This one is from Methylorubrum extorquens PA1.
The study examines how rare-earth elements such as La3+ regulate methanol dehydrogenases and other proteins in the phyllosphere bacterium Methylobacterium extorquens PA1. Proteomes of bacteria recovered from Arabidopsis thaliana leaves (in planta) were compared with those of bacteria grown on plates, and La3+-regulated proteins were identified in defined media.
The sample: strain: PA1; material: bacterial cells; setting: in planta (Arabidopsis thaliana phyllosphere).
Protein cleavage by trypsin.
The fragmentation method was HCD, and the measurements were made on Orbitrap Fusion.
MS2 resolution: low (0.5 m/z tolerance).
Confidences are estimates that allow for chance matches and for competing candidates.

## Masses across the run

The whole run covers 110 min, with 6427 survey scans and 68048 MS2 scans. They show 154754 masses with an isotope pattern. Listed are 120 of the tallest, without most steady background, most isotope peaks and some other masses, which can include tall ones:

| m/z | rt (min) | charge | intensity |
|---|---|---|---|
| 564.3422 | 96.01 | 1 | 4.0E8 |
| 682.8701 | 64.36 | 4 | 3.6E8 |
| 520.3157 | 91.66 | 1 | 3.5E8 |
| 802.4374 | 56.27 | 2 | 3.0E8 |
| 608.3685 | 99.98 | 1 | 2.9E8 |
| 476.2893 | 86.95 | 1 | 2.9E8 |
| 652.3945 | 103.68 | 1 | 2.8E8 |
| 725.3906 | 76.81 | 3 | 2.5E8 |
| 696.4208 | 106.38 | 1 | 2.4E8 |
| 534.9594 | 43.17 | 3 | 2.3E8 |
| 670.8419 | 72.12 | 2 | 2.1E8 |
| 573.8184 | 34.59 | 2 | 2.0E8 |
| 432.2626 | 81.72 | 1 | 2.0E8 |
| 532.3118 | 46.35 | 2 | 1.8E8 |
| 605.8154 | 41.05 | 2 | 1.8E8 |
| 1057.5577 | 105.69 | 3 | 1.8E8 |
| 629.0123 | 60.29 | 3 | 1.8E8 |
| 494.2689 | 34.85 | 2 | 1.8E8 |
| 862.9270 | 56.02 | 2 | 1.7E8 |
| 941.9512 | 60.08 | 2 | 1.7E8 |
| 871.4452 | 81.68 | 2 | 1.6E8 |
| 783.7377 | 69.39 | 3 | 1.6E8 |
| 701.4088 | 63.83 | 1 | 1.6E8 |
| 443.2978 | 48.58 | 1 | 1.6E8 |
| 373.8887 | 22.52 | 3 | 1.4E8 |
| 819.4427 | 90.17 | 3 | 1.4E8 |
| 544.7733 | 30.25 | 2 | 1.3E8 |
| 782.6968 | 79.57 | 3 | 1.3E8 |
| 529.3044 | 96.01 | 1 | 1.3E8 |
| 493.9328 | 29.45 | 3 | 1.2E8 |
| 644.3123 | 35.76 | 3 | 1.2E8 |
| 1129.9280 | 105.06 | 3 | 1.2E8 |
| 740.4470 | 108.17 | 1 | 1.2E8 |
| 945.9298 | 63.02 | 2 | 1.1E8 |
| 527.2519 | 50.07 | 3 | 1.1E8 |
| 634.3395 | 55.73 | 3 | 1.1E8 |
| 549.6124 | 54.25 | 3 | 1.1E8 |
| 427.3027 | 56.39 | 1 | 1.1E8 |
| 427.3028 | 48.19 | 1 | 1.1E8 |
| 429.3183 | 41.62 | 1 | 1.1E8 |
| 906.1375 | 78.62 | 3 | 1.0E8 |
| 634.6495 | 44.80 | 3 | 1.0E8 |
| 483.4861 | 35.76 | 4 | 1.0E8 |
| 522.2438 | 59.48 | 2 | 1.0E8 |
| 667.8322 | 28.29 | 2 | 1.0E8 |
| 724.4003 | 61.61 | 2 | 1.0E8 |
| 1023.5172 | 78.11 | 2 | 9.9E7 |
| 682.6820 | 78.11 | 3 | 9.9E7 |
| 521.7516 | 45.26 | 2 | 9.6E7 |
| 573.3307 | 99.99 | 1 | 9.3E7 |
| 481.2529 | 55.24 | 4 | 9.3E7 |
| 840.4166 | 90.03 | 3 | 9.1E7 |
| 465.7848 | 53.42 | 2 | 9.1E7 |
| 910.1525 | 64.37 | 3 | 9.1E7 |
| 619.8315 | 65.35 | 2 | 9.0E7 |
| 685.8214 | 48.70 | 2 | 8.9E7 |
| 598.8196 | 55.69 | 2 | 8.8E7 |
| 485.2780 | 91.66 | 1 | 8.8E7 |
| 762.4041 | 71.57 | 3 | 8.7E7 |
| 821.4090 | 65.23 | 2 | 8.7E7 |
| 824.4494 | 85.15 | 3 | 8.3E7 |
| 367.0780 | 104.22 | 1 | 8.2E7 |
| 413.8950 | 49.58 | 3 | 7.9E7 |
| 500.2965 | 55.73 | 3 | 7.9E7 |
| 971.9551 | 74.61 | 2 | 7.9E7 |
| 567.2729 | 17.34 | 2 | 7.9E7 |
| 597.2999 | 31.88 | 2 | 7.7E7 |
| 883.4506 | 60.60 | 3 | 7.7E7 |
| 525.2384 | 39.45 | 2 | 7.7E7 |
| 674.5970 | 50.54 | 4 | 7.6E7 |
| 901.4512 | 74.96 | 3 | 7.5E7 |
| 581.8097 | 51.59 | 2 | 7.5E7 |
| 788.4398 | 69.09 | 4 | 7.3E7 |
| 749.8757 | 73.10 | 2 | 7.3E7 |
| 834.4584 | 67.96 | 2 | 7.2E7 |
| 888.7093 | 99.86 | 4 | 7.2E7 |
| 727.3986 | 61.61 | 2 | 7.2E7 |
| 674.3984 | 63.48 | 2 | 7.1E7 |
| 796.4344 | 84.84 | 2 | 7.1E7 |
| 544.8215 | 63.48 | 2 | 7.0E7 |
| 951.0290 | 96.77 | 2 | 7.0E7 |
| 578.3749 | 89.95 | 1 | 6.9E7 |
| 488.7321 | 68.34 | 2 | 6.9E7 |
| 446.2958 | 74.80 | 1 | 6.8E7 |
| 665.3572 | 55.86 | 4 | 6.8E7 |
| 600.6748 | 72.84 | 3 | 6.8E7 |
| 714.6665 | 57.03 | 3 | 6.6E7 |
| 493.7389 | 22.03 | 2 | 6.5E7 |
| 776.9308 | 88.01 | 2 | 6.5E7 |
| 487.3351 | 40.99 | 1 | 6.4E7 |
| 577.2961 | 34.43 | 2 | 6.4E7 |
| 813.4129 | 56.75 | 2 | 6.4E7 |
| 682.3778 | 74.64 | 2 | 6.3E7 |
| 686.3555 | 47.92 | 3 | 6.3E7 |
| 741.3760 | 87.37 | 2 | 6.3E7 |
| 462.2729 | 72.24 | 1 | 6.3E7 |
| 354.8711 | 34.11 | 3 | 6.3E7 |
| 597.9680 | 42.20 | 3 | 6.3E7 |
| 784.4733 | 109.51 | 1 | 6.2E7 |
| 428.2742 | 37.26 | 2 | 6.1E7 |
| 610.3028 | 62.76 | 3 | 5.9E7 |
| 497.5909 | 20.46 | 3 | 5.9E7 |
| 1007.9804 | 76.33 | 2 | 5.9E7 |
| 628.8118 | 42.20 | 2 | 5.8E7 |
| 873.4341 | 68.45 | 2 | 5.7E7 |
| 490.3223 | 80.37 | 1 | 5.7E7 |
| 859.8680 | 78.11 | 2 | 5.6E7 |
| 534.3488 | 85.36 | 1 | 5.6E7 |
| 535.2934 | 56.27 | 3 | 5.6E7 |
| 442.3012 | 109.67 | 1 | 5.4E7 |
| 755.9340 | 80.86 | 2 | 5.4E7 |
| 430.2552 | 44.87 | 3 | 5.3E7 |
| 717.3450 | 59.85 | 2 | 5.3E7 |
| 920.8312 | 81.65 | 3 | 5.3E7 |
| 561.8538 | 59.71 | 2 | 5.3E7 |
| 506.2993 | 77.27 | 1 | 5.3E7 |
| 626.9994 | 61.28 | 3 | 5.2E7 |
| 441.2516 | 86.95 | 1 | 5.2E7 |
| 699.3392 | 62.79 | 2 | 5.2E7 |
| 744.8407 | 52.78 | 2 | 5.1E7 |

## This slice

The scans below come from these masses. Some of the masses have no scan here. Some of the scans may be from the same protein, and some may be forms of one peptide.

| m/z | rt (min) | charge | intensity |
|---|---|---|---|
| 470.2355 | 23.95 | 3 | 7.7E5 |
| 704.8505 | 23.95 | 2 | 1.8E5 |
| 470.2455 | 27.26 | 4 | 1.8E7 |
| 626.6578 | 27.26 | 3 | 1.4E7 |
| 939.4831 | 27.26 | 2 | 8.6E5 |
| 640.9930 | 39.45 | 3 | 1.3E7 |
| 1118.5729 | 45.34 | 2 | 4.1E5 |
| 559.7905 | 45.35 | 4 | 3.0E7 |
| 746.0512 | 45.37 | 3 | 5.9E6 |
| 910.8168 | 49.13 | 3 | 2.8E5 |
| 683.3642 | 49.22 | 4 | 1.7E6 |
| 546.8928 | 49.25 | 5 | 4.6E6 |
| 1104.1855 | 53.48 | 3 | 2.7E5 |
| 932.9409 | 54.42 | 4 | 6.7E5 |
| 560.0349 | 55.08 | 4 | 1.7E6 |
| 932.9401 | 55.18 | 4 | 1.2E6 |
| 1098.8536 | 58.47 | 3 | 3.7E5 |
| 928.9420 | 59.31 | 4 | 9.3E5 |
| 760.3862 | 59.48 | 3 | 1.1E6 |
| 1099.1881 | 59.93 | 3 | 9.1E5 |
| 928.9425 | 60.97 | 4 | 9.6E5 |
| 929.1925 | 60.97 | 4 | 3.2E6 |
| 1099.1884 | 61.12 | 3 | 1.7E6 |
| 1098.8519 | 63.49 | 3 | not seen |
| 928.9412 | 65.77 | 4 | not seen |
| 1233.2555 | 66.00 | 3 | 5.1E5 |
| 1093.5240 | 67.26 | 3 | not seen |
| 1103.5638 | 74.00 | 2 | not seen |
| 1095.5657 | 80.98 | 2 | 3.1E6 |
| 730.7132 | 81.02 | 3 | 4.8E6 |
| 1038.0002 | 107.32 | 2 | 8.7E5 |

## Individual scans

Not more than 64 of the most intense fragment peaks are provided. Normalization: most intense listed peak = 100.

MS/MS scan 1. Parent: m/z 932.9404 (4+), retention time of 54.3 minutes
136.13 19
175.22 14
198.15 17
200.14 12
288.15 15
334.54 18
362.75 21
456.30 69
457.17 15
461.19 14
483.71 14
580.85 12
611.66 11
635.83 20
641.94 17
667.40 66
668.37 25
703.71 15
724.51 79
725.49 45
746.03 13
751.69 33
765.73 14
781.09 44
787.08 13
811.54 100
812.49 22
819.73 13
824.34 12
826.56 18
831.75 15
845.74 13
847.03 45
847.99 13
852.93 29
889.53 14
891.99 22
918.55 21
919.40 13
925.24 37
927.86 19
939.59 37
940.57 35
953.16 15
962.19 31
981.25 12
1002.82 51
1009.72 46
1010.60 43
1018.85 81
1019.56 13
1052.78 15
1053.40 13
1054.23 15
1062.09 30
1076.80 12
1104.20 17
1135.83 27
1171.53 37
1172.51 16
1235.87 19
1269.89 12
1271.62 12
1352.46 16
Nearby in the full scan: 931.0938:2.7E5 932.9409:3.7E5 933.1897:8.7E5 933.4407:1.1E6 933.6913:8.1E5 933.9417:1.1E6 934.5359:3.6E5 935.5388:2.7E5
Ranking:
1) FDRVYGQQQVM[+15.9949]AHQMSISM[+15.9949]AQSYAQSGPNPALR - leaning
2) FDRVYGQQQVMAHQM[+15.9949]SISM[+15.9949]AQSYAQSGPNPALR - doubtful
Same sequence; the site is what is uncertain.
Fragment matches (top candidate): 136.13 = immonium Y; 175.22 = y1; 288.15 = y2; 334.54 = y6++; 362.75 = y7++; 456.30 = y4; 457.17 = y4 isotope; 611.66 = b10++; 641.94 = b16+++; 667.40 = y6; 668.37 = y6 isotope; 724.51 = y7; 725.49 = y7 isotope; 781.09 = b20+++; 811.54 = y8; 812.49 = y8 isotope; 852.93 = b14++ or b22+++; 918.55 = b15++; 939.59 = y9; 953.16 = b16-H2O++; 962.19 = b16++; 1002.82 = b26+++; 1009.72 = b17-H2O++; 1010.60 = y10; 1018.85 = b17++; 1062.09 = b18++; 1135.83 = b19++

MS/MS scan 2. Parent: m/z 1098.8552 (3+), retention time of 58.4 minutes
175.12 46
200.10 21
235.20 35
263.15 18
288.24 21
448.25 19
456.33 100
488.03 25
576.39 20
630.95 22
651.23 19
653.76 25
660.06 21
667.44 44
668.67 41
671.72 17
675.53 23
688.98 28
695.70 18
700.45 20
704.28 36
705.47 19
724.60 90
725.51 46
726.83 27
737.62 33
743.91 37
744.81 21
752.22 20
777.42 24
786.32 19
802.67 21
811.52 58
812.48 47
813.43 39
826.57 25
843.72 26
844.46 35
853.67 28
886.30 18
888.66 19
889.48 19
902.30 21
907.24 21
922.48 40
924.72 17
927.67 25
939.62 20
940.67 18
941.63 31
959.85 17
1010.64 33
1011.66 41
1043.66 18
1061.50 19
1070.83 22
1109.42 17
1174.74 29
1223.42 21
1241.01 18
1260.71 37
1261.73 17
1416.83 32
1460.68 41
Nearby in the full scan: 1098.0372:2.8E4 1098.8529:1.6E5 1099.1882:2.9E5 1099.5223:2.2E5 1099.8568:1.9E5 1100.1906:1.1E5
Ranking:
1) VYGQQQVMAHQMSISM[+15.9949]AQSYAQSGPNPALR - leaning
2) VYGQQQVMAHQM[+15.9949]SISMAQSYAQSGPNPALR - doubtful
3) VYGQQQVM[+15.9949]AHQMSISMAQSYAQSGPNPALR - doubtful
Same sequence; the site is what is uncertain.
Fragment matches (top candidate): 175.12 = y1; 235.20 = a2; 263.15 = b2; 288.24 = y2; 448.25 = b4; 456.33 = y4; 576.39 = b5; 630.95 = y12++; 667.44 = y6; 704.28 = b6; 705.47 = b6 isotope; 724.60 = y7; 725.51 = y7 isotope; 811.52 = y8; 907.24 = y25+++; 939.62 = y9; 1010.64 = y10; 1011.66 = y28+++; 1061.50 = b19++; 1260.71 = y12; 1261.73 = y12 isotope

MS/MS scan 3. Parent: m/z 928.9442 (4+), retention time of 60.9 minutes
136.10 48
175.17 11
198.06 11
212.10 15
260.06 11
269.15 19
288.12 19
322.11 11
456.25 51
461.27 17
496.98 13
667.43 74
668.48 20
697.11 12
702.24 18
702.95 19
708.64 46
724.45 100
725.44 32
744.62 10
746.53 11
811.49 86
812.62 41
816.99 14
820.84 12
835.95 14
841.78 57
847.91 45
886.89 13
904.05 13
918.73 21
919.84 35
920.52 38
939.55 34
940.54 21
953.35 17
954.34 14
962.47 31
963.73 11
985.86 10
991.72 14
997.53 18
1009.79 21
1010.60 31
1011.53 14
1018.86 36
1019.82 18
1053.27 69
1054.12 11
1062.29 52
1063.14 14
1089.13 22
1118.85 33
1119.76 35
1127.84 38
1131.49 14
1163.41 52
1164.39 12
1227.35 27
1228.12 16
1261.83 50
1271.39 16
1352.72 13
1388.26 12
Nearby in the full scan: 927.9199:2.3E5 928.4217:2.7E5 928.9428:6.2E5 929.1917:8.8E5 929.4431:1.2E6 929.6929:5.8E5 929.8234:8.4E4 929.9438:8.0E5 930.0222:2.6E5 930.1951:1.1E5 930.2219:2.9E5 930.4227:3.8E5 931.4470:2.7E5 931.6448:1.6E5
Ranking:
1) FDRVYGQQQVMAHQM[+15.9949]SISMAQSYAQSGPNPALR - tentative
2) FDRVYGQQQVM[+15.9949]AHQMSISMAQSYAQSGPNPALR - doubtful
3) FDRVYGQQQVMAHQMSISM[+15.9949]AQSYAQSGPNPALR - doubtful
Same sequence; the site is what is uncertain.
Fragment matches (top candidate): 136.10 = immonium Y; 175.17 = y1; 288.12 = y2; 456.25 = y4; 667.43 = y6; 668.48 = y6 isotope; 708.64 = b18+++; 724.45 = y7; 725.44 = y7 isotope; 811.49 = y8; 812.62 = y8 isotope; 918.73 = b15++; 939.55 = y9; 940.54 = y9 isotope; 1010.60 = y10; 1011.53 = y10 isotope; 1018.86 = b17++; 1053.27 = b18-H2O++; 1062.29 = b18++; 1118.85 = b30+++ or b19-H2O++; 1127.84 = b19++; 1163.41 = b20++; 1227.35 = b21++; 1261.83 = b22-H2O++; 1352.72 = b11

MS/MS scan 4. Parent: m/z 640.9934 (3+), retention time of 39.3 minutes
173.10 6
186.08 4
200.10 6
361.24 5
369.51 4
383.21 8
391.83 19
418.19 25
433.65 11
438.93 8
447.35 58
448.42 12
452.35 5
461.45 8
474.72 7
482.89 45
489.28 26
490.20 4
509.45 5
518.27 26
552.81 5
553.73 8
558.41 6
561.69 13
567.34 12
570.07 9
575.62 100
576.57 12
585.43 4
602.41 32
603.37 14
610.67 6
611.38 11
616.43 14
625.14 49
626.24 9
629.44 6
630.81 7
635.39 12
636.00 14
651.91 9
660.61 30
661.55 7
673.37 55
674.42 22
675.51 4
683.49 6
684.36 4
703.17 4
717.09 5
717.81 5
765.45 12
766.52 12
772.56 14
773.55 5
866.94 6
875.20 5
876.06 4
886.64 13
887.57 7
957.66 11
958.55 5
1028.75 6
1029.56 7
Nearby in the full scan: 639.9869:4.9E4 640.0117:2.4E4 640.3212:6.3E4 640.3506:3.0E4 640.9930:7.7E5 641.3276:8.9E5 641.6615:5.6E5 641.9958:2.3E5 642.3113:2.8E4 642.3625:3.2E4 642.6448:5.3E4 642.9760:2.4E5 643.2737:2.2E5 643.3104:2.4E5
Ranking:
1) [+43.0058]-EALRDHQAANVALAGGER - leaning
Fragment matches: 173.10 = b1; 361.24 = y3; 383.21 = b6++; 418.19 = y4; 447.35 = b7++; 482.89 = b8++; 489.28 = y5; 490.20 = y5 isotope; 518.27 = b9++; 570.07 = y12-H2O++; 575.62 = b10++; 585.43 = y6-NH3; 602.41 = y6; 603.37 = y6 isotope; 611.38 = b5-NH3; 625.14 = b11++; 635.39 = p-H2O+++; 660.61 = b12++; 673.37 = y7; 674.42 = y7 isotope; 717.09 = b13++; 765.45 = b6; 772.56 = y8; 773.55 = y8 isotope; 875.20 = y17++; 886.64 = y9; 887.57 = y9 isotope; 957.66 = y10; 958.55 = y10 isotope; 1028.75 = y11

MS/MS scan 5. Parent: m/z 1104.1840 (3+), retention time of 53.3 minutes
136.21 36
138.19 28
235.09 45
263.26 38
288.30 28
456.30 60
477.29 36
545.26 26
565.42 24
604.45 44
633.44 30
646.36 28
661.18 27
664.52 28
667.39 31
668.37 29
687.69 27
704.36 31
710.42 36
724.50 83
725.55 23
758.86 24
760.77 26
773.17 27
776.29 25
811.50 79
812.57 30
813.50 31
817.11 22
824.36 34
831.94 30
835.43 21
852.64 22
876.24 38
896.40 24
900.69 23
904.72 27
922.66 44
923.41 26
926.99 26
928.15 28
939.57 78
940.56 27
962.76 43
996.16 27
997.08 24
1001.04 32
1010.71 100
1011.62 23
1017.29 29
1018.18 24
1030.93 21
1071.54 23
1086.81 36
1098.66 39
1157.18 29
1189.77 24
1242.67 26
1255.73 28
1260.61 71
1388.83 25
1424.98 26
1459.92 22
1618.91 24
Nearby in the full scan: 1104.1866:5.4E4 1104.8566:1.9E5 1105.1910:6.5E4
Ranking:
1) VYGQQQVM[+15.9949]AHQM[+15.9949]SISMAQSYAQSGPNPALR - leaning
2) VYGQQQVM[+15.9949]AHQMSISM[+15.9949]AQSYAQSGPNPALR - doubtful
3) VYGQQQVMAHQM[+15.9949]SISM[+15.9949]AQSYAQSGPNPALR - doubtful
Same sequence; the site is what is uncertain.
Fragment matches (top candidate): 136.21 = immonium Y; 235.09 = a2; 263.26 = b2; 288.30 = y2; 456.30 = y4; 667.39 = y6; 704.36 = b6; 724.50 = y7; 725.55 = y7 isotope; 760.77 = b13++; 811.50 = y8; 812.57 = y8 isotope; 896.40 = y17++; 939.57 = y9; 940.56 = y9 isotope; 1010.71 = y10; 1011.62 = y10 isotope; 1071.54 = y29+++; 1242.67 = y12-H2O; 1260.61 = y12; 1388.83 = y13; 1459.92 = y14

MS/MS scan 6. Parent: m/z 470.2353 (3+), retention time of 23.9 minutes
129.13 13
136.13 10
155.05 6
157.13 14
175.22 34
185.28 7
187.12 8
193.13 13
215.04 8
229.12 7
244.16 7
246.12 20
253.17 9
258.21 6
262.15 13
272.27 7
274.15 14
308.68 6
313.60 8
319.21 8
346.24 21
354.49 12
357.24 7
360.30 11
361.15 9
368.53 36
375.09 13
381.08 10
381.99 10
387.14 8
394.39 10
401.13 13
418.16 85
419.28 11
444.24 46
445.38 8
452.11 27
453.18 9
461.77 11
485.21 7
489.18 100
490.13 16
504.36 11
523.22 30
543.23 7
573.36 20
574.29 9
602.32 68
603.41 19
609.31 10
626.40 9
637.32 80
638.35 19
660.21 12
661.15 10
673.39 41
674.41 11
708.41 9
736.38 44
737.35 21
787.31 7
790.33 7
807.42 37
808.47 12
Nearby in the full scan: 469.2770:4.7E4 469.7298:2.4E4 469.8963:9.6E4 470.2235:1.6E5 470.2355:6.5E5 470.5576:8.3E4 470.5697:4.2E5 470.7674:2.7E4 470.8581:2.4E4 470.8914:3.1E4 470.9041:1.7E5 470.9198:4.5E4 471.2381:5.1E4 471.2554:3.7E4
Ranking:
1) DHQAANVALAGGER - confident
Fragment matches: 157.13 = y1-H2O; 175.22 = y1; 253.17 = b2; 262.15 = b5++; 319.21 = b6++; 361.15 = y3; 368.53 = b7++; 381.08 = b3; 418.16 = y4; 419.28 = y4 isotope; 452.11 = b4; 453.18 = b4 isotope; 489.18 = y5; 490.13 = y5 isotope; 523.22 = b5; 602.32 = y6; 603.41 = y6 isotope; 637.32 = b6; 638.35 = b6 isotope; 673.39 = y7; 674.41 = y7 isotope; 736.38 = b7; 737.35 = b7 isotope; 790.33 = b8-NH3; 807.42 = b8; 808.47 = b8 isotope

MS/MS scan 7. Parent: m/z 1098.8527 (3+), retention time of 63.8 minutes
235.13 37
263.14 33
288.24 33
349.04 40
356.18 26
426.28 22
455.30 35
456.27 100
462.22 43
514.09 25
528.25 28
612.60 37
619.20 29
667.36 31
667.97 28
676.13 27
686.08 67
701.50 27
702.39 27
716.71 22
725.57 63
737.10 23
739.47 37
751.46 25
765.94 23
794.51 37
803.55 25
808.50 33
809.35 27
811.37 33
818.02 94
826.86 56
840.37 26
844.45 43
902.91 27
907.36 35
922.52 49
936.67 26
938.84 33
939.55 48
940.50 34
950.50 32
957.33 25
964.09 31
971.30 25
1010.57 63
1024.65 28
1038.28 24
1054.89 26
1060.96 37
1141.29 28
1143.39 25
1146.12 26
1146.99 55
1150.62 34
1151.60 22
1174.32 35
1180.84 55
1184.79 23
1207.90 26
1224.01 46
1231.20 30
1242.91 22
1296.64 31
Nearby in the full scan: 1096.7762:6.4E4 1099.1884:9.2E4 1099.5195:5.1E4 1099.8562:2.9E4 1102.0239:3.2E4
Ranking:
1) VYGQQQVMAHQM[+15.9949]SISMAQSYAQSGPNPALR - doubtful
2) VYGQQQVM[+15.9949]AHQMSISMAQSYAQSGPNPALR - doubtful
3) VYGQQQVMAHQMSISM[+15.9949]AQSYAQSGPNPALR - doubtful
Same sequence; the site is what is uncertain.
Fragment matches (top candidate): 235.13 = a2; 263.14 = b2; 288.24 = y2; 456.27 = y4; 667.36 = y6; 803.55 = b7; 811.37 = y8; 907.36 = y25+++; 939.55 = y9; 940.50 = y9 isotope; 1010.57 = y10; 1143.39 = b20++; 1180.84 = y22++; 1242.91 = b22++

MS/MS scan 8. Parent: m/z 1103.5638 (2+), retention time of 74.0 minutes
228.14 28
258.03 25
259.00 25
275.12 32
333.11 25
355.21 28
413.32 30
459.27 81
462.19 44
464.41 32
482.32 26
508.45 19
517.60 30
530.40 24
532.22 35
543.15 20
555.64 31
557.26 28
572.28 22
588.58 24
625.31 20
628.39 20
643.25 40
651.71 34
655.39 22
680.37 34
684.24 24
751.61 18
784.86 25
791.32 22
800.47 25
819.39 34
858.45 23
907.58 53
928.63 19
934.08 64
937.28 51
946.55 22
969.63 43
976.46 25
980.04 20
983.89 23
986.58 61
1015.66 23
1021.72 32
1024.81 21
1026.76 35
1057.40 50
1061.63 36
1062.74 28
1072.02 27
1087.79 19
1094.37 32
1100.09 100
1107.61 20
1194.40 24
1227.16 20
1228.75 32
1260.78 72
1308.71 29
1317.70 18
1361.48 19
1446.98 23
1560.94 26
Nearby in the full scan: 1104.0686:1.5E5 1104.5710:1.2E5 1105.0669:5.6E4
Ranking:
1) LDAM[+15.9949]QANAFEIQSAQIALQK - fairly confident
Fragment matches: 275.12 = y2; 459.27 = y4; 557.26 = b5-H2O; 572.28 = y5; 628.39 = b6-H2O; 858.45 = y8; 986.58 = y9; 1094.37 = p-H2O++; 1107.61 = b10; 1228.75 = y11; 1560.94 = y14

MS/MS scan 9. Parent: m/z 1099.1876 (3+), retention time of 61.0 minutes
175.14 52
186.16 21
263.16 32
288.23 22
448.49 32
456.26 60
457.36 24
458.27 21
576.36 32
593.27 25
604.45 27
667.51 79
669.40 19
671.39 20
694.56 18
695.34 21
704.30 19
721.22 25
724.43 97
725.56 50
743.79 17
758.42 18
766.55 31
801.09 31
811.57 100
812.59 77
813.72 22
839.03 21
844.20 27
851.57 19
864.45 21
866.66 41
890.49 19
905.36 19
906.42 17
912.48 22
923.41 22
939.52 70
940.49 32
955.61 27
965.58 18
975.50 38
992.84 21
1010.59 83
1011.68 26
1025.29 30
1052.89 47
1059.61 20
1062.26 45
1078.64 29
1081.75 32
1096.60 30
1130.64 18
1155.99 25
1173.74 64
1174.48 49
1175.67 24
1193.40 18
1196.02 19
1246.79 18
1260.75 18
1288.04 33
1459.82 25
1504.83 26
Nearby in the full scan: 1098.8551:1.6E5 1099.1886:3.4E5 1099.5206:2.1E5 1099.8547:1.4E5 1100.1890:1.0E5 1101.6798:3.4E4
Ranking:
1) VYGQQQVM[+15.9949]AHQMSISMAQSYAQSGPNPALR at M+1 - fairly confident
Fragment matches: 175.14 = y1; 263.16 = b2; 288.23 = y2; 456.26 = y4; 457.36 = y4 isotope; 576.36 = b5; 667.51 = y6; 704.30 = b6; 724.43 = y7; 725.56 = y7 isotope; 811.57 = y8; 864.45 = y24+++; 939.52 = y9; 940.49 = y9 isotope; 992.84 = y27+++; 1010.59 = y10; 1011.68 = y10 isotope; 1173.74 = y11; 1246.79 = y23++; 1260.75 = y12; 1459.82 = y14

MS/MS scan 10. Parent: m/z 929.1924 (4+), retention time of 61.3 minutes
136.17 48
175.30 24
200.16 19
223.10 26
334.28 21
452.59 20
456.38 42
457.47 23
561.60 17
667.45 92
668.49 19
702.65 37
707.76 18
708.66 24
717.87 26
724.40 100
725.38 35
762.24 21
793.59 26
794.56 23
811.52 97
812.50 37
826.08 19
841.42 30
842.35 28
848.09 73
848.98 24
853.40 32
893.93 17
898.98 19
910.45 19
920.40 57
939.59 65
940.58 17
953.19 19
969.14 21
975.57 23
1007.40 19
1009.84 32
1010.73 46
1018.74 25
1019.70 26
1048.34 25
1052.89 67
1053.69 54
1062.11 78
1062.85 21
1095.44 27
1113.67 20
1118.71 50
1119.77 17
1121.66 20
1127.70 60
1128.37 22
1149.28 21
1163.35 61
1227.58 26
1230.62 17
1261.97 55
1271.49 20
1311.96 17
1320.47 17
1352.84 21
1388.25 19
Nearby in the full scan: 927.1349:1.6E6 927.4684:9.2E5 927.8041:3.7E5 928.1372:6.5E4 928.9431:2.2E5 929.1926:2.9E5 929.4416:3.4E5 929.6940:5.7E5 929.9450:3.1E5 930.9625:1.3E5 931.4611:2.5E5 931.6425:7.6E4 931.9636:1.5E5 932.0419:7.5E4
Ranking:
1) FDRVYGQQQVM[+15.9949]AHQMSISMAQSYAQSGPNPALR at M+1 - leaning
Fragment matches: 136.17 = immonium Y; 175.30 = y1; 334.28 = y6++; 456.38 = y4; 667.45 = y6; 668.49 = y6 isotope; 708.66 = b18+++; 724.40 = y7; 725.38 = y7 isotope; 793.59 = y8-H2O; 811.52 = y8; 812.50 = y8 isotope; 939.59 = y9; 940.58 = y9 isotope; 953.19 = b16-H2O++; 1010.73 = y10; 1018.74 = b17++; 1062.11 = b18++; 1118.71 = b19-H2O++; 1127.70 = b19++; 1163.35 = b20++

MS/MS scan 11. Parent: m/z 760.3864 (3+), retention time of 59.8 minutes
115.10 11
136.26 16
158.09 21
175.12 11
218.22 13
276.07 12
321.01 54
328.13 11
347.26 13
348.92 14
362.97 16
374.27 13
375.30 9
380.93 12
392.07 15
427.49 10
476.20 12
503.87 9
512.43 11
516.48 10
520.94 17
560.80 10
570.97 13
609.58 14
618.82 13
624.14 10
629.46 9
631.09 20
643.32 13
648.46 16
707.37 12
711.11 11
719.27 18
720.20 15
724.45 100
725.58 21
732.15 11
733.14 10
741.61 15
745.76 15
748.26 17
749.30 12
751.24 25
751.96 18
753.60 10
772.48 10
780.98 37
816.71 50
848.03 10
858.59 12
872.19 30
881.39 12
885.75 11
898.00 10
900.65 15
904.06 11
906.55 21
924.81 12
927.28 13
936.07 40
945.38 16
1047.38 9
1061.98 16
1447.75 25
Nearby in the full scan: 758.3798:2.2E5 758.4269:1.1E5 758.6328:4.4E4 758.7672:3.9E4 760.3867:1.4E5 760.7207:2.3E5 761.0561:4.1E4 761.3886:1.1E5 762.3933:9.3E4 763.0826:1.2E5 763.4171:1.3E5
Ranking:
1) [+43.0058]-NYAQQALPVLQQHYAHAQR - fairly confident
Fragment matches: 136.26 = immonium Y; 158.09 = b1; 175.12 = y1; 321.01 = b2; 374.27 = y3; 392.07 = b3; 648.46 = b5; 719.27 = b6; 724.45 = y12++; 780.98 = y13++; 816.71 = y14++; 1061.98 = y18++; 1447.75 = y12

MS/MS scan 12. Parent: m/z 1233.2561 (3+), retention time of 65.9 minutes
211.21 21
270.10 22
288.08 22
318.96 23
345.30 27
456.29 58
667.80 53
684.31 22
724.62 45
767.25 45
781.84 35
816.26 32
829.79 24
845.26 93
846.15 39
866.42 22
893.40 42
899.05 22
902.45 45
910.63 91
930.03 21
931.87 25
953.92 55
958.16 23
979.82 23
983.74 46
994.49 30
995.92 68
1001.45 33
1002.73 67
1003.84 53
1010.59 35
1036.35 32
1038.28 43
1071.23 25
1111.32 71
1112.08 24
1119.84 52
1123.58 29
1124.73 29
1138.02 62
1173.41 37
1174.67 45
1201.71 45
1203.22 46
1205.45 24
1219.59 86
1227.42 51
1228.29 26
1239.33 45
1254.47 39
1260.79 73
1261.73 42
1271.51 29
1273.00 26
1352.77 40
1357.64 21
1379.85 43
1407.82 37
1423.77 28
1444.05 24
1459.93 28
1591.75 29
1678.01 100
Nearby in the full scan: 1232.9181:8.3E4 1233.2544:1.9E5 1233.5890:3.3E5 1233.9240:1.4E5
Ranking:
1) FDRVYGQQQVMAHQMSISMAQSYAQSGPNPALR at M+1 - fairly confident
Fragment matches: 724.62 = y7; 845.26 = b14++; 910.63 = b15++; 953.92 = b16++; 1010.59 = y10 or b17++; 1119.84 = b19++; 1138.02 = y21++; 1173.41 = y22++; 1260.79 = y12; 1261.73 = y12 isotope; 1352.77 = b11; 1379.85 = b24++; 1423.77 = b12; 1444.05 = b25++; 1459.93 = y14; 1678.01 = y16

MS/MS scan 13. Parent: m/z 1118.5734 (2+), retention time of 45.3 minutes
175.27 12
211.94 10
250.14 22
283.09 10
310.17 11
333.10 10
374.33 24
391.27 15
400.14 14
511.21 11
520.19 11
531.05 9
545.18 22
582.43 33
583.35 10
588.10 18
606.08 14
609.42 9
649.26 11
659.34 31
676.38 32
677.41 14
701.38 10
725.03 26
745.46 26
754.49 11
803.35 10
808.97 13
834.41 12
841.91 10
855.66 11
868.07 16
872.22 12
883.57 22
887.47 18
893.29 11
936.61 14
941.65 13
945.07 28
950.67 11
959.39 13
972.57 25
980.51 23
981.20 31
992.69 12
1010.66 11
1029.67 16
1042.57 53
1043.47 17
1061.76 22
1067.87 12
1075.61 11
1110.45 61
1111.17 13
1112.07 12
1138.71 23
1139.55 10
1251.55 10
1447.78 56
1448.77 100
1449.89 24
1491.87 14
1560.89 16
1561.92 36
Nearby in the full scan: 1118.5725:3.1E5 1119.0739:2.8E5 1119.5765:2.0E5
Against scan 11, the neutral mass is about 43.01 Da lighter. Recurring here: scan 11's y1, y3, y12 and y18++. Moved by the same mass: that scan's b6 to 676.38.
Ranking:
1) NYAQQALPVLQQHYAHAQR - confident
Fragment matches: 175.27 = y1; 250.14 = a2; 374.33 = y3; 511.21 = y4; 582.43 = y5; 583.35 = y5 isotope; 659.34 = b6-NH3; 676.38 = b6; 677.41 = b6 isotope; 745.46 = y6; 1010.66 = y8; 1061.76 = y18++; 1138.71 = y9; 1139.55 = y9 isotope; 1447.78 = y12; 1491.87 = b13; 1560.89 = y13

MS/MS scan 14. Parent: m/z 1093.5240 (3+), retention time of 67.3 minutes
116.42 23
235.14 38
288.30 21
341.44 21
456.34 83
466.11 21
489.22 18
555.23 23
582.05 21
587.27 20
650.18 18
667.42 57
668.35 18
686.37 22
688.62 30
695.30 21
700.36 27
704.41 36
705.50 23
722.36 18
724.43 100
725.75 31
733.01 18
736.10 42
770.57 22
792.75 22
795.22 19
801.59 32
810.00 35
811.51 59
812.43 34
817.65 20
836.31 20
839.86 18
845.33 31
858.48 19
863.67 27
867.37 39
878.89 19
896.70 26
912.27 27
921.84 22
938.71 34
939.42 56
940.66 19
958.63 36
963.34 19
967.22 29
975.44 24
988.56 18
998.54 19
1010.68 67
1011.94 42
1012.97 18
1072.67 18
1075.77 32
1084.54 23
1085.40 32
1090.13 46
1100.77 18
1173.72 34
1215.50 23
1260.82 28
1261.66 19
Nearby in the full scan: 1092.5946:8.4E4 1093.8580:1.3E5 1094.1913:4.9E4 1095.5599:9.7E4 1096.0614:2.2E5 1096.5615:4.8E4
Ranking:
1) VYGQQQVMAHQMSISMAQSYAQSGPNPALR - fairly confident
Fragment matches: 235.14 = a2; 288.30 = y2; 456.34 = y4; 667.42 = y6; 668.35 = y6 isotope; 686.37 = b6-H2O; 704.41 = b6; 724.43 = y7; 801.59 = b14++; 811.51 = y8; 812.43 = y8 isotope; 839.86 = y16++; 845.33 = b15++; 939.42 = y18++ or y9; 988.56 = b9-NH3; 1010.68 = y10; 1173.72 = y11; 1260.82 = y12; 1261.66 = y12 isotope

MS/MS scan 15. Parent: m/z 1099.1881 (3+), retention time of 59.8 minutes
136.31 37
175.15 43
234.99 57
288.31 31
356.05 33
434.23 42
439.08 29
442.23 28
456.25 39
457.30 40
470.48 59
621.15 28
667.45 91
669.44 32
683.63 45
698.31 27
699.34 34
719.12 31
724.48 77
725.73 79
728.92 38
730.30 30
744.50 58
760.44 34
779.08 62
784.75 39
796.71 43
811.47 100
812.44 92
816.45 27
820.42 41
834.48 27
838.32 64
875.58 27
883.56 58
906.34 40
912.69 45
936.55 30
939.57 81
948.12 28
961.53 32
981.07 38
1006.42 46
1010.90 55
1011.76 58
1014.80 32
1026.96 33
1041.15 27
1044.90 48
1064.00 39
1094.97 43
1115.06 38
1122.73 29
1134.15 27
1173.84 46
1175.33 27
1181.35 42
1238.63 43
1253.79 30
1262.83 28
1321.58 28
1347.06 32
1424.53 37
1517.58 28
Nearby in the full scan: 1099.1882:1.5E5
Ranking:
1) VYGQQQVMAHQMSISM[+15.9949]AQSYAQSGPNPALR at M+1 - fairly confident
Fragment matches: 136.31 = immonium Y; 175.15 = y1; 288.31 = y2; 456.25 = y4; 470.48 = y9++; 667.45 = y6; 724.48 = y7; 730.30 = y14++; 811.47 = y8; 939.57 = y9; 1011.76 = y28+++; 1134.15 = b20-H2O++; 1173.84 = y11; 1181.35 = y22++; 1424.53 = y26++

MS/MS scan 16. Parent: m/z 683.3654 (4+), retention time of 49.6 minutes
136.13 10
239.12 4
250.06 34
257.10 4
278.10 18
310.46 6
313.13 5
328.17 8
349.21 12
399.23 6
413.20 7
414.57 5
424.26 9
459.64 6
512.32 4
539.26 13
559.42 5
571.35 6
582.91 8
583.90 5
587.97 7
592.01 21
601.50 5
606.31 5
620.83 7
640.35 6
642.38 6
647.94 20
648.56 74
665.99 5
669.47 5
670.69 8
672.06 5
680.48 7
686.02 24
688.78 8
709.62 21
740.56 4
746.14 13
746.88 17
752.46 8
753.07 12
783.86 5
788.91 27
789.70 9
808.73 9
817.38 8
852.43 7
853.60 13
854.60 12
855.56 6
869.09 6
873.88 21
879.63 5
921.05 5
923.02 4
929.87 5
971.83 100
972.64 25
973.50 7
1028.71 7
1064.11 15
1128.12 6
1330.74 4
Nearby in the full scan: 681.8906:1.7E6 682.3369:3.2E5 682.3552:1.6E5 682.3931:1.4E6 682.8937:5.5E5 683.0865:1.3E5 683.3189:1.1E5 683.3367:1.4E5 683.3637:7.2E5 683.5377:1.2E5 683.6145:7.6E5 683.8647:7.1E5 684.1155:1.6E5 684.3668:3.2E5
Ranking:
1) NYAQQALPVLQQHYAHAQRLPGAR - confident
Fragment matches: 136.13 = immonium Y; 250.06 = a2; 278.10 = b2; 349.21 = b3; 399.23 = y7++; 582.91 = y15+++; 669.47 = y6; 686.02 = y18+++; 709.62 = y19+++; 746.88 = b13++; 753.07 = y13++; 817.38 = y14++; 873.88 = y15++; 971.83 = y17++

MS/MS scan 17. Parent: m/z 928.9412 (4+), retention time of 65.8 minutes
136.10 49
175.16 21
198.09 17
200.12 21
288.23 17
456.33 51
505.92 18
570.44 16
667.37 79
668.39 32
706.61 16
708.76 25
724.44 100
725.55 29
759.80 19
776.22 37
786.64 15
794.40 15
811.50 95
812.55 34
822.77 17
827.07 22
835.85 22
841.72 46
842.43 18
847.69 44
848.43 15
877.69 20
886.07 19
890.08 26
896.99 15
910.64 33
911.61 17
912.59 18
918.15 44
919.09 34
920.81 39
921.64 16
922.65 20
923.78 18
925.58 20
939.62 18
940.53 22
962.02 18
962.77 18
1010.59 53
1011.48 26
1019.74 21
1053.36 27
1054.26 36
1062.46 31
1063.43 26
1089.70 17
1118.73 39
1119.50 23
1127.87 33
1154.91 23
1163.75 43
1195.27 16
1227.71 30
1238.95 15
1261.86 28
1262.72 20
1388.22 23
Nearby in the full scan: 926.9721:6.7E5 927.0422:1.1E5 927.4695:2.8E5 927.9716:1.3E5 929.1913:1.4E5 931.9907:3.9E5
Relative to scan 14, the neutral mass is about 434.19 Da heavier. Recurring here: that scan's y2, y4, y6, y7, y8 and y10. Moved by the same mass, divided by the ion's charge: scan 14's b15++ to 1062.46 (b18++ here).
Ranking:
1) FDRVYGQQQVM[+15.9949]AHQMSISMAQSYAQSGPNPALR - tentative
2) FDRVYGQQQVMAHQM[+15.9949]SISMAQSYAQSGPNPALR - doubtful
3) FDRVYGQQQVMAHQMSISM[+15.9949]AQSYAQSGPNPALR - doubtful
Same sequence; the site is what is uncertain.
Fragment matches (top candidate): 136.10 = immonium Y; 175.16 = y1; 288.23 = y2; 456.33 = y4; 505.92 = y10++; 570.44 = y5; 667.37 = y6; 668.39 = y6 isotope; 724.44 = y7; 725.55 = y7 isotope; 794.40 = y8-NH3; 811.50 = y8; 812.55 = y8 isotope; 847.69 = b22+++; 848.43 = b7-H2O; 925.58 = b24+++; 939.62 = y9 or y18++; 962.02 = b16++; 1010.59 = y10; 1011.48 = y10 isotope; 1062.46 = b18++; 1127.87 = b19++

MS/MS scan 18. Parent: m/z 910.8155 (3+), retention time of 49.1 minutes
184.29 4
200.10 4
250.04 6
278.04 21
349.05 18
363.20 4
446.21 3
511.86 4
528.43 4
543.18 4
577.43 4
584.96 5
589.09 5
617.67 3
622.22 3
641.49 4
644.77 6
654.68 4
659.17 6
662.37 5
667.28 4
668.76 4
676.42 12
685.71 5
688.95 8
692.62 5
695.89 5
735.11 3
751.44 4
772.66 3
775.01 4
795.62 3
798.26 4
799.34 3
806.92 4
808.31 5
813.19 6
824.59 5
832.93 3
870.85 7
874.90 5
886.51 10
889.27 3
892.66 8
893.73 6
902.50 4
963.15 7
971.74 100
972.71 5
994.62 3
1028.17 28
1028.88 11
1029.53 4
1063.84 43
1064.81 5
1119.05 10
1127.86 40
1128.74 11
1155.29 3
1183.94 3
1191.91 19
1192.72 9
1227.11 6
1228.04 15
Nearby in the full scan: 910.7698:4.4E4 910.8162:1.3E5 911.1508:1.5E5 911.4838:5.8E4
Same neutral mass as scan 16, in a different charge state and at about the same time. The peaks in common include scan 16's b2, b3 and y17++.
Ranking:
1) NYAQQALPVLQQHYAHAQRLPGAR - fairly confident
Fragment matches: 278.04 = b2; 349.05 = b3; 676.42 = b6; 688.95 = y12++; 886.51 = b8; 971.74 = y17++; 1028.17 = y18++; 1063.84 = y19++; 1127.86 = y20++; 1191.91 = y21++

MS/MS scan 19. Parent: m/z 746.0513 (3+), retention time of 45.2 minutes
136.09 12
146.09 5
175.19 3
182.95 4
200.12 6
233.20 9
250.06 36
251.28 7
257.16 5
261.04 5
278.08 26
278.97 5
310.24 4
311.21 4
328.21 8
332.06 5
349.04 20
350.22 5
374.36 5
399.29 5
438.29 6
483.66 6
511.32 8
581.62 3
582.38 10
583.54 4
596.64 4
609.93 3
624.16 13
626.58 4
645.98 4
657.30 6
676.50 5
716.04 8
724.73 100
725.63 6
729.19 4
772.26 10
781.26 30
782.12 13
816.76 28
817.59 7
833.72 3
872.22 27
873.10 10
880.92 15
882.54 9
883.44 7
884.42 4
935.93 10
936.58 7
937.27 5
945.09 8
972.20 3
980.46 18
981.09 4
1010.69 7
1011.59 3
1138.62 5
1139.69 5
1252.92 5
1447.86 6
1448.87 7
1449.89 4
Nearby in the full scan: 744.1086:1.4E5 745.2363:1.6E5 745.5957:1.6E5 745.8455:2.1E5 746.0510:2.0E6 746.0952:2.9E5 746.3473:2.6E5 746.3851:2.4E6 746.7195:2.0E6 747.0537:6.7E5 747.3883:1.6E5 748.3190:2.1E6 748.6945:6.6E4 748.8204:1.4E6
Same neutral mass as scan 13, in a different charge state and at about the same time. Shared peaks include that scan's y1, y3, y4, y5, y8, y9 and y12.
Ranking:
1) NYAQQALPVLQQHYAHAQR - confident
Fragment matches: 136.09 = immonium Y; 175.19 = y1; 250.06 = a2; 261.04 = b2-NH3; 278.08 = b2; 349.04 = b3; 350.22 = b3 isotope; 374.36 = y3; 511.32 = y4; 582.38 = y5; 583.54 = y5 isotope; 626.58 = y10++; 724.73 = y12++; 781.26 = y13++; 816.76 = y14++; 872.22 = y15-NH3++; 880.92 = y15++; 882.54 = y7; 935.93 = y16-NH3++ or y16-H2O++; 980.46 = y17++; 1010.69 = y8; 1011.59 = y8 isotope; 1138.62 = y9; 1447.86 = y12

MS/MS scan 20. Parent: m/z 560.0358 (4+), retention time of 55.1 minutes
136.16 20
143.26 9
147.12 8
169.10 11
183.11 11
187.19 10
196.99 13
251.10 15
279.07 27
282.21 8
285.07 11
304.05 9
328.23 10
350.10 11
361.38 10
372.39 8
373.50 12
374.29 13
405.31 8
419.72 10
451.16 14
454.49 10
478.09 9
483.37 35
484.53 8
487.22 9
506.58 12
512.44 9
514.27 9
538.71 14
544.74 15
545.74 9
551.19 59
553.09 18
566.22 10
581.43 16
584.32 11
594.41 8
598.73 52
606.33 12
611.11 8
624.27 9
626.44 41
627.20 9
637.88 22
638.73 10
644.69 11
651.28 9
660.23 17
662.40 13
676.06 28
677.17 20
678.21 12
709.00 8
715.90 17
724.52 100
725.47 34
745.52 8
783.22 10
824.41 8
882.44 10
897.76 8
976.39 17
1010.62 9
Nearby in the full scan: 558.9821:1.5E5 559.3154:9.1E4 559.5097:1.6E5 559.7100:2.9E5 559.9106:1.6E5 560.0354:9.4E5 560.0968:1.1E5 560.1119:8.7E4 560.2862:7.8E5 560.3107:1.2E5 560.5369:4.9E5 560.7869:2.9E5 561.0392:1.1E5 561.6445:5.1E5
Compared with scan 13, the neutral mass is about 0.98 Da heavier. Recurring here: scan 13's y3, y6 and y8.
Ranking:
1) N[+0.9840]YAQQALPVLQQHYAHAQR - confident
Fragment matches: 136.16 = immonium Y; 251.10 = a2; 279.07 = b2; 350.10 = b3; 374.29 = y3; 451.16 = y11+++; 478.09 = b4; 483.37 = y12+++; 606.33 = b5; 626.44 = y10++; 660.23 = b6-NH3; 676.06 = y11++; 724.52 = y12++; 745.52 = y6; 882.44 = y7; 1010.62 = y8

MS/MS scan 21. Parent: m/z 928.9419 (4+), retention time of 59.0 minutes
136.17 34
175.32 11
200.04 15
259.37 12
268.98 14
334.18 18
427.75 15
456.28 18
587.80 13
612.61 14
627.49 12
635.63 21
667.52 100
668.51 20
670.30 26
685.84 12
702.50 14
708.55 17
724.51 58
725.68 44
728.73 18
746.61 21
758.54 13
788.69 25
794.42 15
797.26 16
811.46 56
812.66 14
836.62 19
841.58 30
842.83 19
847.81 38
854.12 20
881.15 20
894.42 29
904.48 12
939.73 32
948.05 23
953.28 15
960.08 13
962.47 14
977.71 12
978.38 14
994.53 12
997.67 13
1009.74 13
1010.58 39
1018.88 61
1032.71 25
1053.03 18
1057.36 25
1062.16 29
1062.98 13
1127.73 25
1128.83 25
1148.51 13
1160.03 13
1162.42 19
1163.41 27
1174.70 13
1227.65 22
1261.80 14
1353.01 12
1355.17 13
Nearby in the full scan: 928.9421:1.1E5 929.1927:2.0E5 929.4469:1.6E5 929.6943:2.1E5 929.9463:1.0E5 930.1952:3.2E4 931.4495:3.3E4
Against scan 14, this peptide measures about 434.19 Da heavier. The peaks in common include that scan's y4, y6, y7, y8 and y10. Shifted by that mass, divided by the ion's charge: scan 14's b14++ to 1018.88 (b17++ here), b15++ to 1062.16 (b18++ here).
Ranking:
1) FDRVYGQQQVM[+15.9949]AHQMSISMAQSYAQSGPNPALR - leaning
2) FDRVYGQQQVMAHQM[+15.9949]SISMAQSYAQSGPNPALR - doubtful
Same sequence; the site is what is uncertain.
Fragment matches (top candidate): 136.17 = immonium Y; 175.32 = y1; 456.28 = y4; 667.52 = y6; 668.51 = y6 isotope; 708.55 = b18+++; 724.51 = y7; 794.42 = y8-NH3; 811.46 = y8; 847.81 = b22+++; 939.73 = y9 or y18++; 994.53 = b8; 1009.74 = b17-H2O++; 1010.58 = y10; 1018.88 = b17++; 1053.03 = b18-H2O++; 1062.16 = b18++; 1127.73 = b19++; 1163.41 = b20++; 1261.80 = b22-H2O++

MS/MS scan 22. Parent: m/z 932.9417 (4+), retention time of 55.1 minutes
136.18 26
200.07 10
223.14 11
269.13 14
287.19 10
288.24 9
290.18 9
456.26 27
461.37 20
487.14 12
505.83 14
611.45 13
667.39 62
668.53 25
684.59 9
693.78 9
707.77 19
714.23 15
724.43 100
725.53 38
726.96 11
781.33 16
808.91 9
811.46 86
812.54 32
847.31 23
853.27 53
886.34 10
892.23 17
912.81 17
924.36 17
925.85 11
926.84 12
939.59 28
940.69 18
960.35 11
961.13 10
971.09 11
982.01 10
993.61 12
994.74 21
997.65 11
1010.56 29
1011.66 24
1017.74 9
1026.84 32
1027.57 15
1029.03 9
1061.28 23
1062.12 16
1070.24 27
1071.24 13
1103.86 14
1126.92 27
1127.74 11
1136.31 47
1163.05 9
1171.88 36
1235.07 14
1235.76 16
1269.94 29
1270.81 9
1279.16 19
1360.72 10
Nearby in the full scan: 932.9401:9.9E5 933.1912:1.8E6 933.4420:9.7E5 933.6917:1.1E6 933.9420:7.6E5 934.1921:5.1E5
Against scan 14, the neutral mass is about 450.19 Da heavier. Shared peaks include that scan's y2, y4, y6, y7, y8 and y10.
Ranking:
1) FDRVYGQQQVM[+15.9949]AHQMSISM[+15.9949]AQSYAQSGPNPALR - tentative
2) FDRVYGQQQVM[+15.9949]AHQM[+15.9949]SISMAQSYAQSGPNPALR - doubtful
3) FDRVYGQQQVMAHQM[+15.9949]SISM[+15.9949]AQSYAQSGPNPALR - doubtful
Same sequence; the site is what is uncertain.
Fragment matches (top candidate): 136.18 = immonium Y; 288.24 = y2; 456.26 = y4; 505.83 = y10++; 611.45 = b10++; 667.39 = y6; 668.53 = y6 isotope; 724.43 = y7; 725.53 = y7 isotope; 811.46 = y8; 812.54 = y8 isotope; 939.59 = y9; 940.69 = y9 isotope; 1010.56 = y10; 1011.66 = y10 isotope; 1235.07 = b21++

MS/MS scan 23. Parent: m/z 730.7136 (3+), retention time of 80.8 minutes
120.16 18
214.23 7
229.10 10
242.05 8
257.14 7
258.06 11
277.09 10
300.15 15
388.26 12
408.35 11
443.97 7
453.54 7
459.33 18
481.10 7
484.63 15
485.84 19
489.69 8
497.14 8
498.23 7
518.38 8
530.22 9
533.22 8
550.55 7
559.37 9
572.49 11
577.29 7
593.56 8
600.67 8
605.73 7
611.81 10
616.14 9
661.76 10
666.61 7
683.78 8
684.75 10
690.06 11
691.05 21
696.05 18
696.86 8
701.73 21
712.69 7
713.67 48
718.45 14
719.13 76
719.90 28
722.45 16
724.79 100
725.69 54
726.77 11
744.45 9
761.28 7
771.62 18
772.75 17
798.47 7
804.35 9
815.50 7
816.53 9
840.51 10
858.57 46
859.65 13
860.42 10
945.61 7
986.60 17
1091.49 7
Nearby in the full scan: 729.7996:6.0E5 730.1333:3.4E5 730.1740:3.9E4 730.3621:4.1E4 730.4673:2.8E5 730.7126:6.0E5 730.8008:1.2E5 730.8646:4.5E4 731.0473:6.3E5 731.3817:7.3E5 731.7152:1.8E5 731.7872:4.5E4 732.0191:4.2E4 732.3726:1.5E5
Against scan 8, the neutral mass is about 15.99 Da lighter. The peaks in common include scan 8's y4, y5, y8 and y9. Shifted by that mass: scan 8's b10 to 1091.49.
Ranking:
1) LDAMQANAFEIQSAQIALQK - confident
Fragment matches: 120.16 = immonium F; 229.10 = b2; 257.14 = y2-H2O; 300.15 = b3; 388.26 = y3; 408.35 = b8++; 459.33 = y4; 550.55 = y10++; 559.37 = b5; 572.49 = y5; 724.79 = p-H2O+++; 744.45 = b7; 771.62 = y7; 798.47 = b8-NH3; 815.50 = b8; 816.53 = y15++; 840.51 = y8-H2O; 858.57 = y8; 859.65 = y8 isotope; 986.60 = y9; 1091.49 = b10

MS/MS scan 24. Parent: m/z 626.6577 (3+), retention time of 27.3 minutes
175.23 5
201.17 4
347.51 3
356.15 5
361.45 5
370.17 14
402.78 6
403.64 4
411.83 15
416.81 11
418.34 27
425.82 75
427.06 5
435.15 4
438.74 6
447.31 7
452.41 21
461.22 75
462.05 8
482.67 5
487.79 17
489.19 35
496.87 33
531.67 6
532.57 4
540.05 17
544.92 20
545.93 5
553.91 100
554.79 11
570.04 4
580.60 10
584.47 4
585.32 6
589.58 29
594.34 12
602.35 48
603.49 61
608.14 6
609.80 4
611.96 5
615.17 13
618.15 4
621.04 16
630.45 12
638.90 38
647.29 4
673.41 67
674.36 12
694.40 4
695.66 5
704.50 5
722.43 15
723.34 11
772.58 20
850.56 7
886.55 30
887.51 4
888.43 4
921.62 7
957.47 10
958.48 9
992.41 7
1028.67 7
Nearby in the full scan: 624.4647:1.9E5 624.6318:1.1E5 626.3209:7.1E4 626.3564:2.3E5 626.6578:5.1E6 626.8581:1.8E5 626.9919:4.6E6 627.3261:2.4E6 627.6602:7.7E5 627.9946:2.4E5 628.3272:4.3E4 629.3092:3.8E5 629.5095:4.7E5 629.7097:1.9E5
Compared with scan 6, this peptide measures about 469.27 Da heavier. Shared peaks include scan 6's y1, y4, y5, y6 and y7. Moved by the same mass, divided by the ion's charge: that scan's b2 to 722.43 (b6 here), b3 to 850.56 (b7 here), b4 to 921.62 (b8 here), b5 to 992.41 (b9 here), b5++ to 496.87 (b9++ here).
Ranking:
1) EALRDHQAANVALAGGER - confident
Fragment matches: 175.23 = y1; 201.17 = b2; 418.34 = y4; 425.82 = b7++; 452.41 = b4-H2O or b8-H2O++; 461.22 = b8++; 487.79 = b9-H2O++ or b14+++; 489.19 = y5; 496.87 = b9++; 544.92 = b10-H2O++; 553.91 = b10++; 584.47 = y6-H2O; 594.34 = b11-H2O++; 602.35 = y6; 603.49 = b11++; 621.04 = p-H2O+++; 638.90 = b12++; 673.41 = y7; 674.36 = y7 isotope; 694.40 = a6; 704.50 = b6-H2O; 722.43 = b6; 772.58 = y8; 850.56 = b7; 886.55 = y9; 887.51 = y9 isotope; 921.62 = b8; 957.47 = y10; 992.41 = b9; 1028.67 = y11

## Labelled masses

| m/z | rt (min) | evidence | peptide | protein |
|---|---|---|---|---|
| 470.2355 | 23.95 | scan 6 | DHQAANVALAGGER | DUF305 domain-containing protein (A0A1S1P4X6) |
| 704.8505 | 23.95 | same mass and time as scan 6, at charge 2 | DHQAANVALAGGER | DUF305 domain-containing protein (A0A1S1P4X6) |
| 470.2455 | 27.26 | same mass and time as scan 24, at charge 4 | EALRDHQAANVALAGGER | DUF305 domain-containing protein (A0A1S1P4X6) |
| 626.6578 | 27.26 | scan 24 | EALRDHQAANVALAGGER | DUF305 domain-containing protein (A0A1S1P4X6) |
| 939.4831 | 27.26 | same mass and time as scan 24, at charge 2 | EALRDHQAANVALAGGER | DUF305 domain-containing protein (A0A1S1P4X6) |
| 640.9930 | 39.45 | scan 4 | [+43.0058]-EALRDHQAANVALAGGER (uncertain) | DUF305 domain-containing protein (A0A1S1P4X6), if the peptide is right |
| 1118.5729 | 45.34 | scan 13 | NYAQQALPVLQQHYAHAQR | DUF305 domain-containing protein (A0A1S1P4X6) |
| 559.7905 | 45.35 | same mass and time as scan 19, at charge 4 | NYAQQALPVLQQHYAHAQR | DUF305 domain-containing protein (A0A1S1P4X6) |
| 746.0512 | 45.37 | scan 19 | NYAQQALPVLQQHYAHAQR | DUF305 domain-containing protein (A0A1S1P4X6) |
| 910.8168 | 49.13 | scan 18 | NYAQQALPVLQQHYAHAQRLPGAR | DUF305 domain-containing protein (A0A1S1P4X6) |
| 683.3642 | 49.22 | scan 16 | NYAQQALPVLQQHYAHAQRLPGAR | DUF305 domain-containing protein (A0A1S1P4X6) |
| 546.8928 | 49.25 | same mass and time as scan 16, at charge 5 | NYAQQALPVLQQHYAHAQRLPGAR | DUF305 domain-containing protein (A0A1S1P4X6) |
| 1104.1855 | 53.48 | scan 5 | VYGQQQVM[+15.9949]AHQM[+15.9949]SISMAQSYAQSGPNPALR (site uncertain) | DUF305 domain-containing protein (A0A1S1P4X6) |
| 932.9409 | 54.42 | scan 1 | FDRVYGQQQVM[+15.9949]AHQMSISM[+15.9949]AQSYAQSGPNPALR (site uncertain) | DUF305 domain-containing protein (A0A1S1P4X6) |
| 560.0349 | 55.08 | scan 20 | N[+0.9840]YAQQALPVLQQHYAHAQR | DUF305 domain-containing protein (A0A1S1P4X6) |
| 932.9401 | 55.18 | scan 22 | FDRVYGQQQVM[+15.9949]AHQMSISM[+15.9949]AQSYAQSGPNPALR (site uncertain) | DUF305 domain-containing protein (A0A1S1P4X6) |
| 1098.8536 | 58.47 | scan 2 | VYGQQQVMAHQMSISM[+15.9949]AQSYAQSGPNPALR (site uncertain) | DUF305 domain-containing protein (A0A1S1P4X6) |
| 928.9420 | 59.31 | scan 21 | FDRVYGQQQVM[+15.9949]AHQMSISMAQSYAQSGPNPALR (site uncertain) | DUF305 domain-containing protein (A0A1S1P4X6) |
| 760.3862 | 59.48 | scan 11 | [+43.0058]-NYAQQALPVLQQHYAHAQR | DUF305 domain-containing protein (A0A1S1P4X6) |
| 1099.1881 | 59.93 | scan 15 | VYGQQQVMAHQMSISM[+15.9949]AQSYAQSGPNPALR at M+1 | DUF305 domain-containing protein (A0A1S1P4X6) |
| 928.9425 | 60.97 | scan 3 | FDRVYGQQQVMAHQM[+15.9949]SISMAQSYAQSGPNPALR (site uncertain) | DUF305 domain-containing protein (A0A1S1P4X6) |
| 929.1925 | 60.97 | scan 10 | FDRVYGQQQVM[+15.9949]AHQMSISMAQSYAQSGPNPALR at M+1 (uncertain) | DUF305 domain-containing protein (A0A1S1P4X6), if the peptide is right |
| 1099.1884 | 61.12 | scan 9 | VYGQQQVM[+15.9949]AHQMSISMAQSYAQSGPNPALR at M+1 | DUF305 domain-containing protein (A0A1S1P4X6) |
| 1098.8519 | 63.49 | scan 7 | VYGQQQVMAHQM[+15.9949]SISMAQSYAQSGPNPALR (site uncertain) | DUF305 domain-containing protein (A0A1S1P4X6) |
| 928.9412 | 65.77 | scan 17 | FDRVYGQQQVM[+15.9949]AHQMSISMAQSYAQSGPNPALR (site uncertain) | DUF305 domain-containing protein (A0A1S1P4X6) |
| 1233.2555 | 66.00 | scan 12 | FDRVYGQQQVMAHQMSISMAQSYAQSGPNPALR at M+1 | DUF305 domain-containing protein (A0A1S1P4X6) |
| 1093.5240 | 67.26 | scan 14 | VYGQQQVMAHQMSISMAQSYAQSGPNPALR | DUF305 domain-containing protein (A0A1S1P4X6) |
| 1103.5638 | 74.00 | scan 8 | LDAM[+15.9949]QANAFEIQSAQIALQK | DUF305 domain-containing protein (A0A1S1P4X6) |
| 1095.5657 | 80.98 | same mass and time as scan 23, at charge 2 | LDAMQANAFEIQSAQIALQK | DUF305 domain-containing protein (A0A1S1P4X6) |
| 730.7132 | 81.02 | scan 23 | LDAMQANAFEIQSAQIALQK | DUF305 domain-containing protein (A0A1S1P4X6) |
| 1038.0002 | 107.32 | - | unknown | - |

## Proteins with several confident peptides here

- Scans 1, 2, 3, 5, 6, 7, 8, 9, 11, 12, 13, 14, 15, 16, 17, 18, 19, 20, 21, 22, 23 and 24: 7 peptides of DUF305 domain-containing protein (BK022_10350, A0A1S1P4X6, Methylorubrum extorquens). These scans cover residues 29-48, 60-77 and 180-236 of its 236 residues. Scans 4 and 10 may belong here too.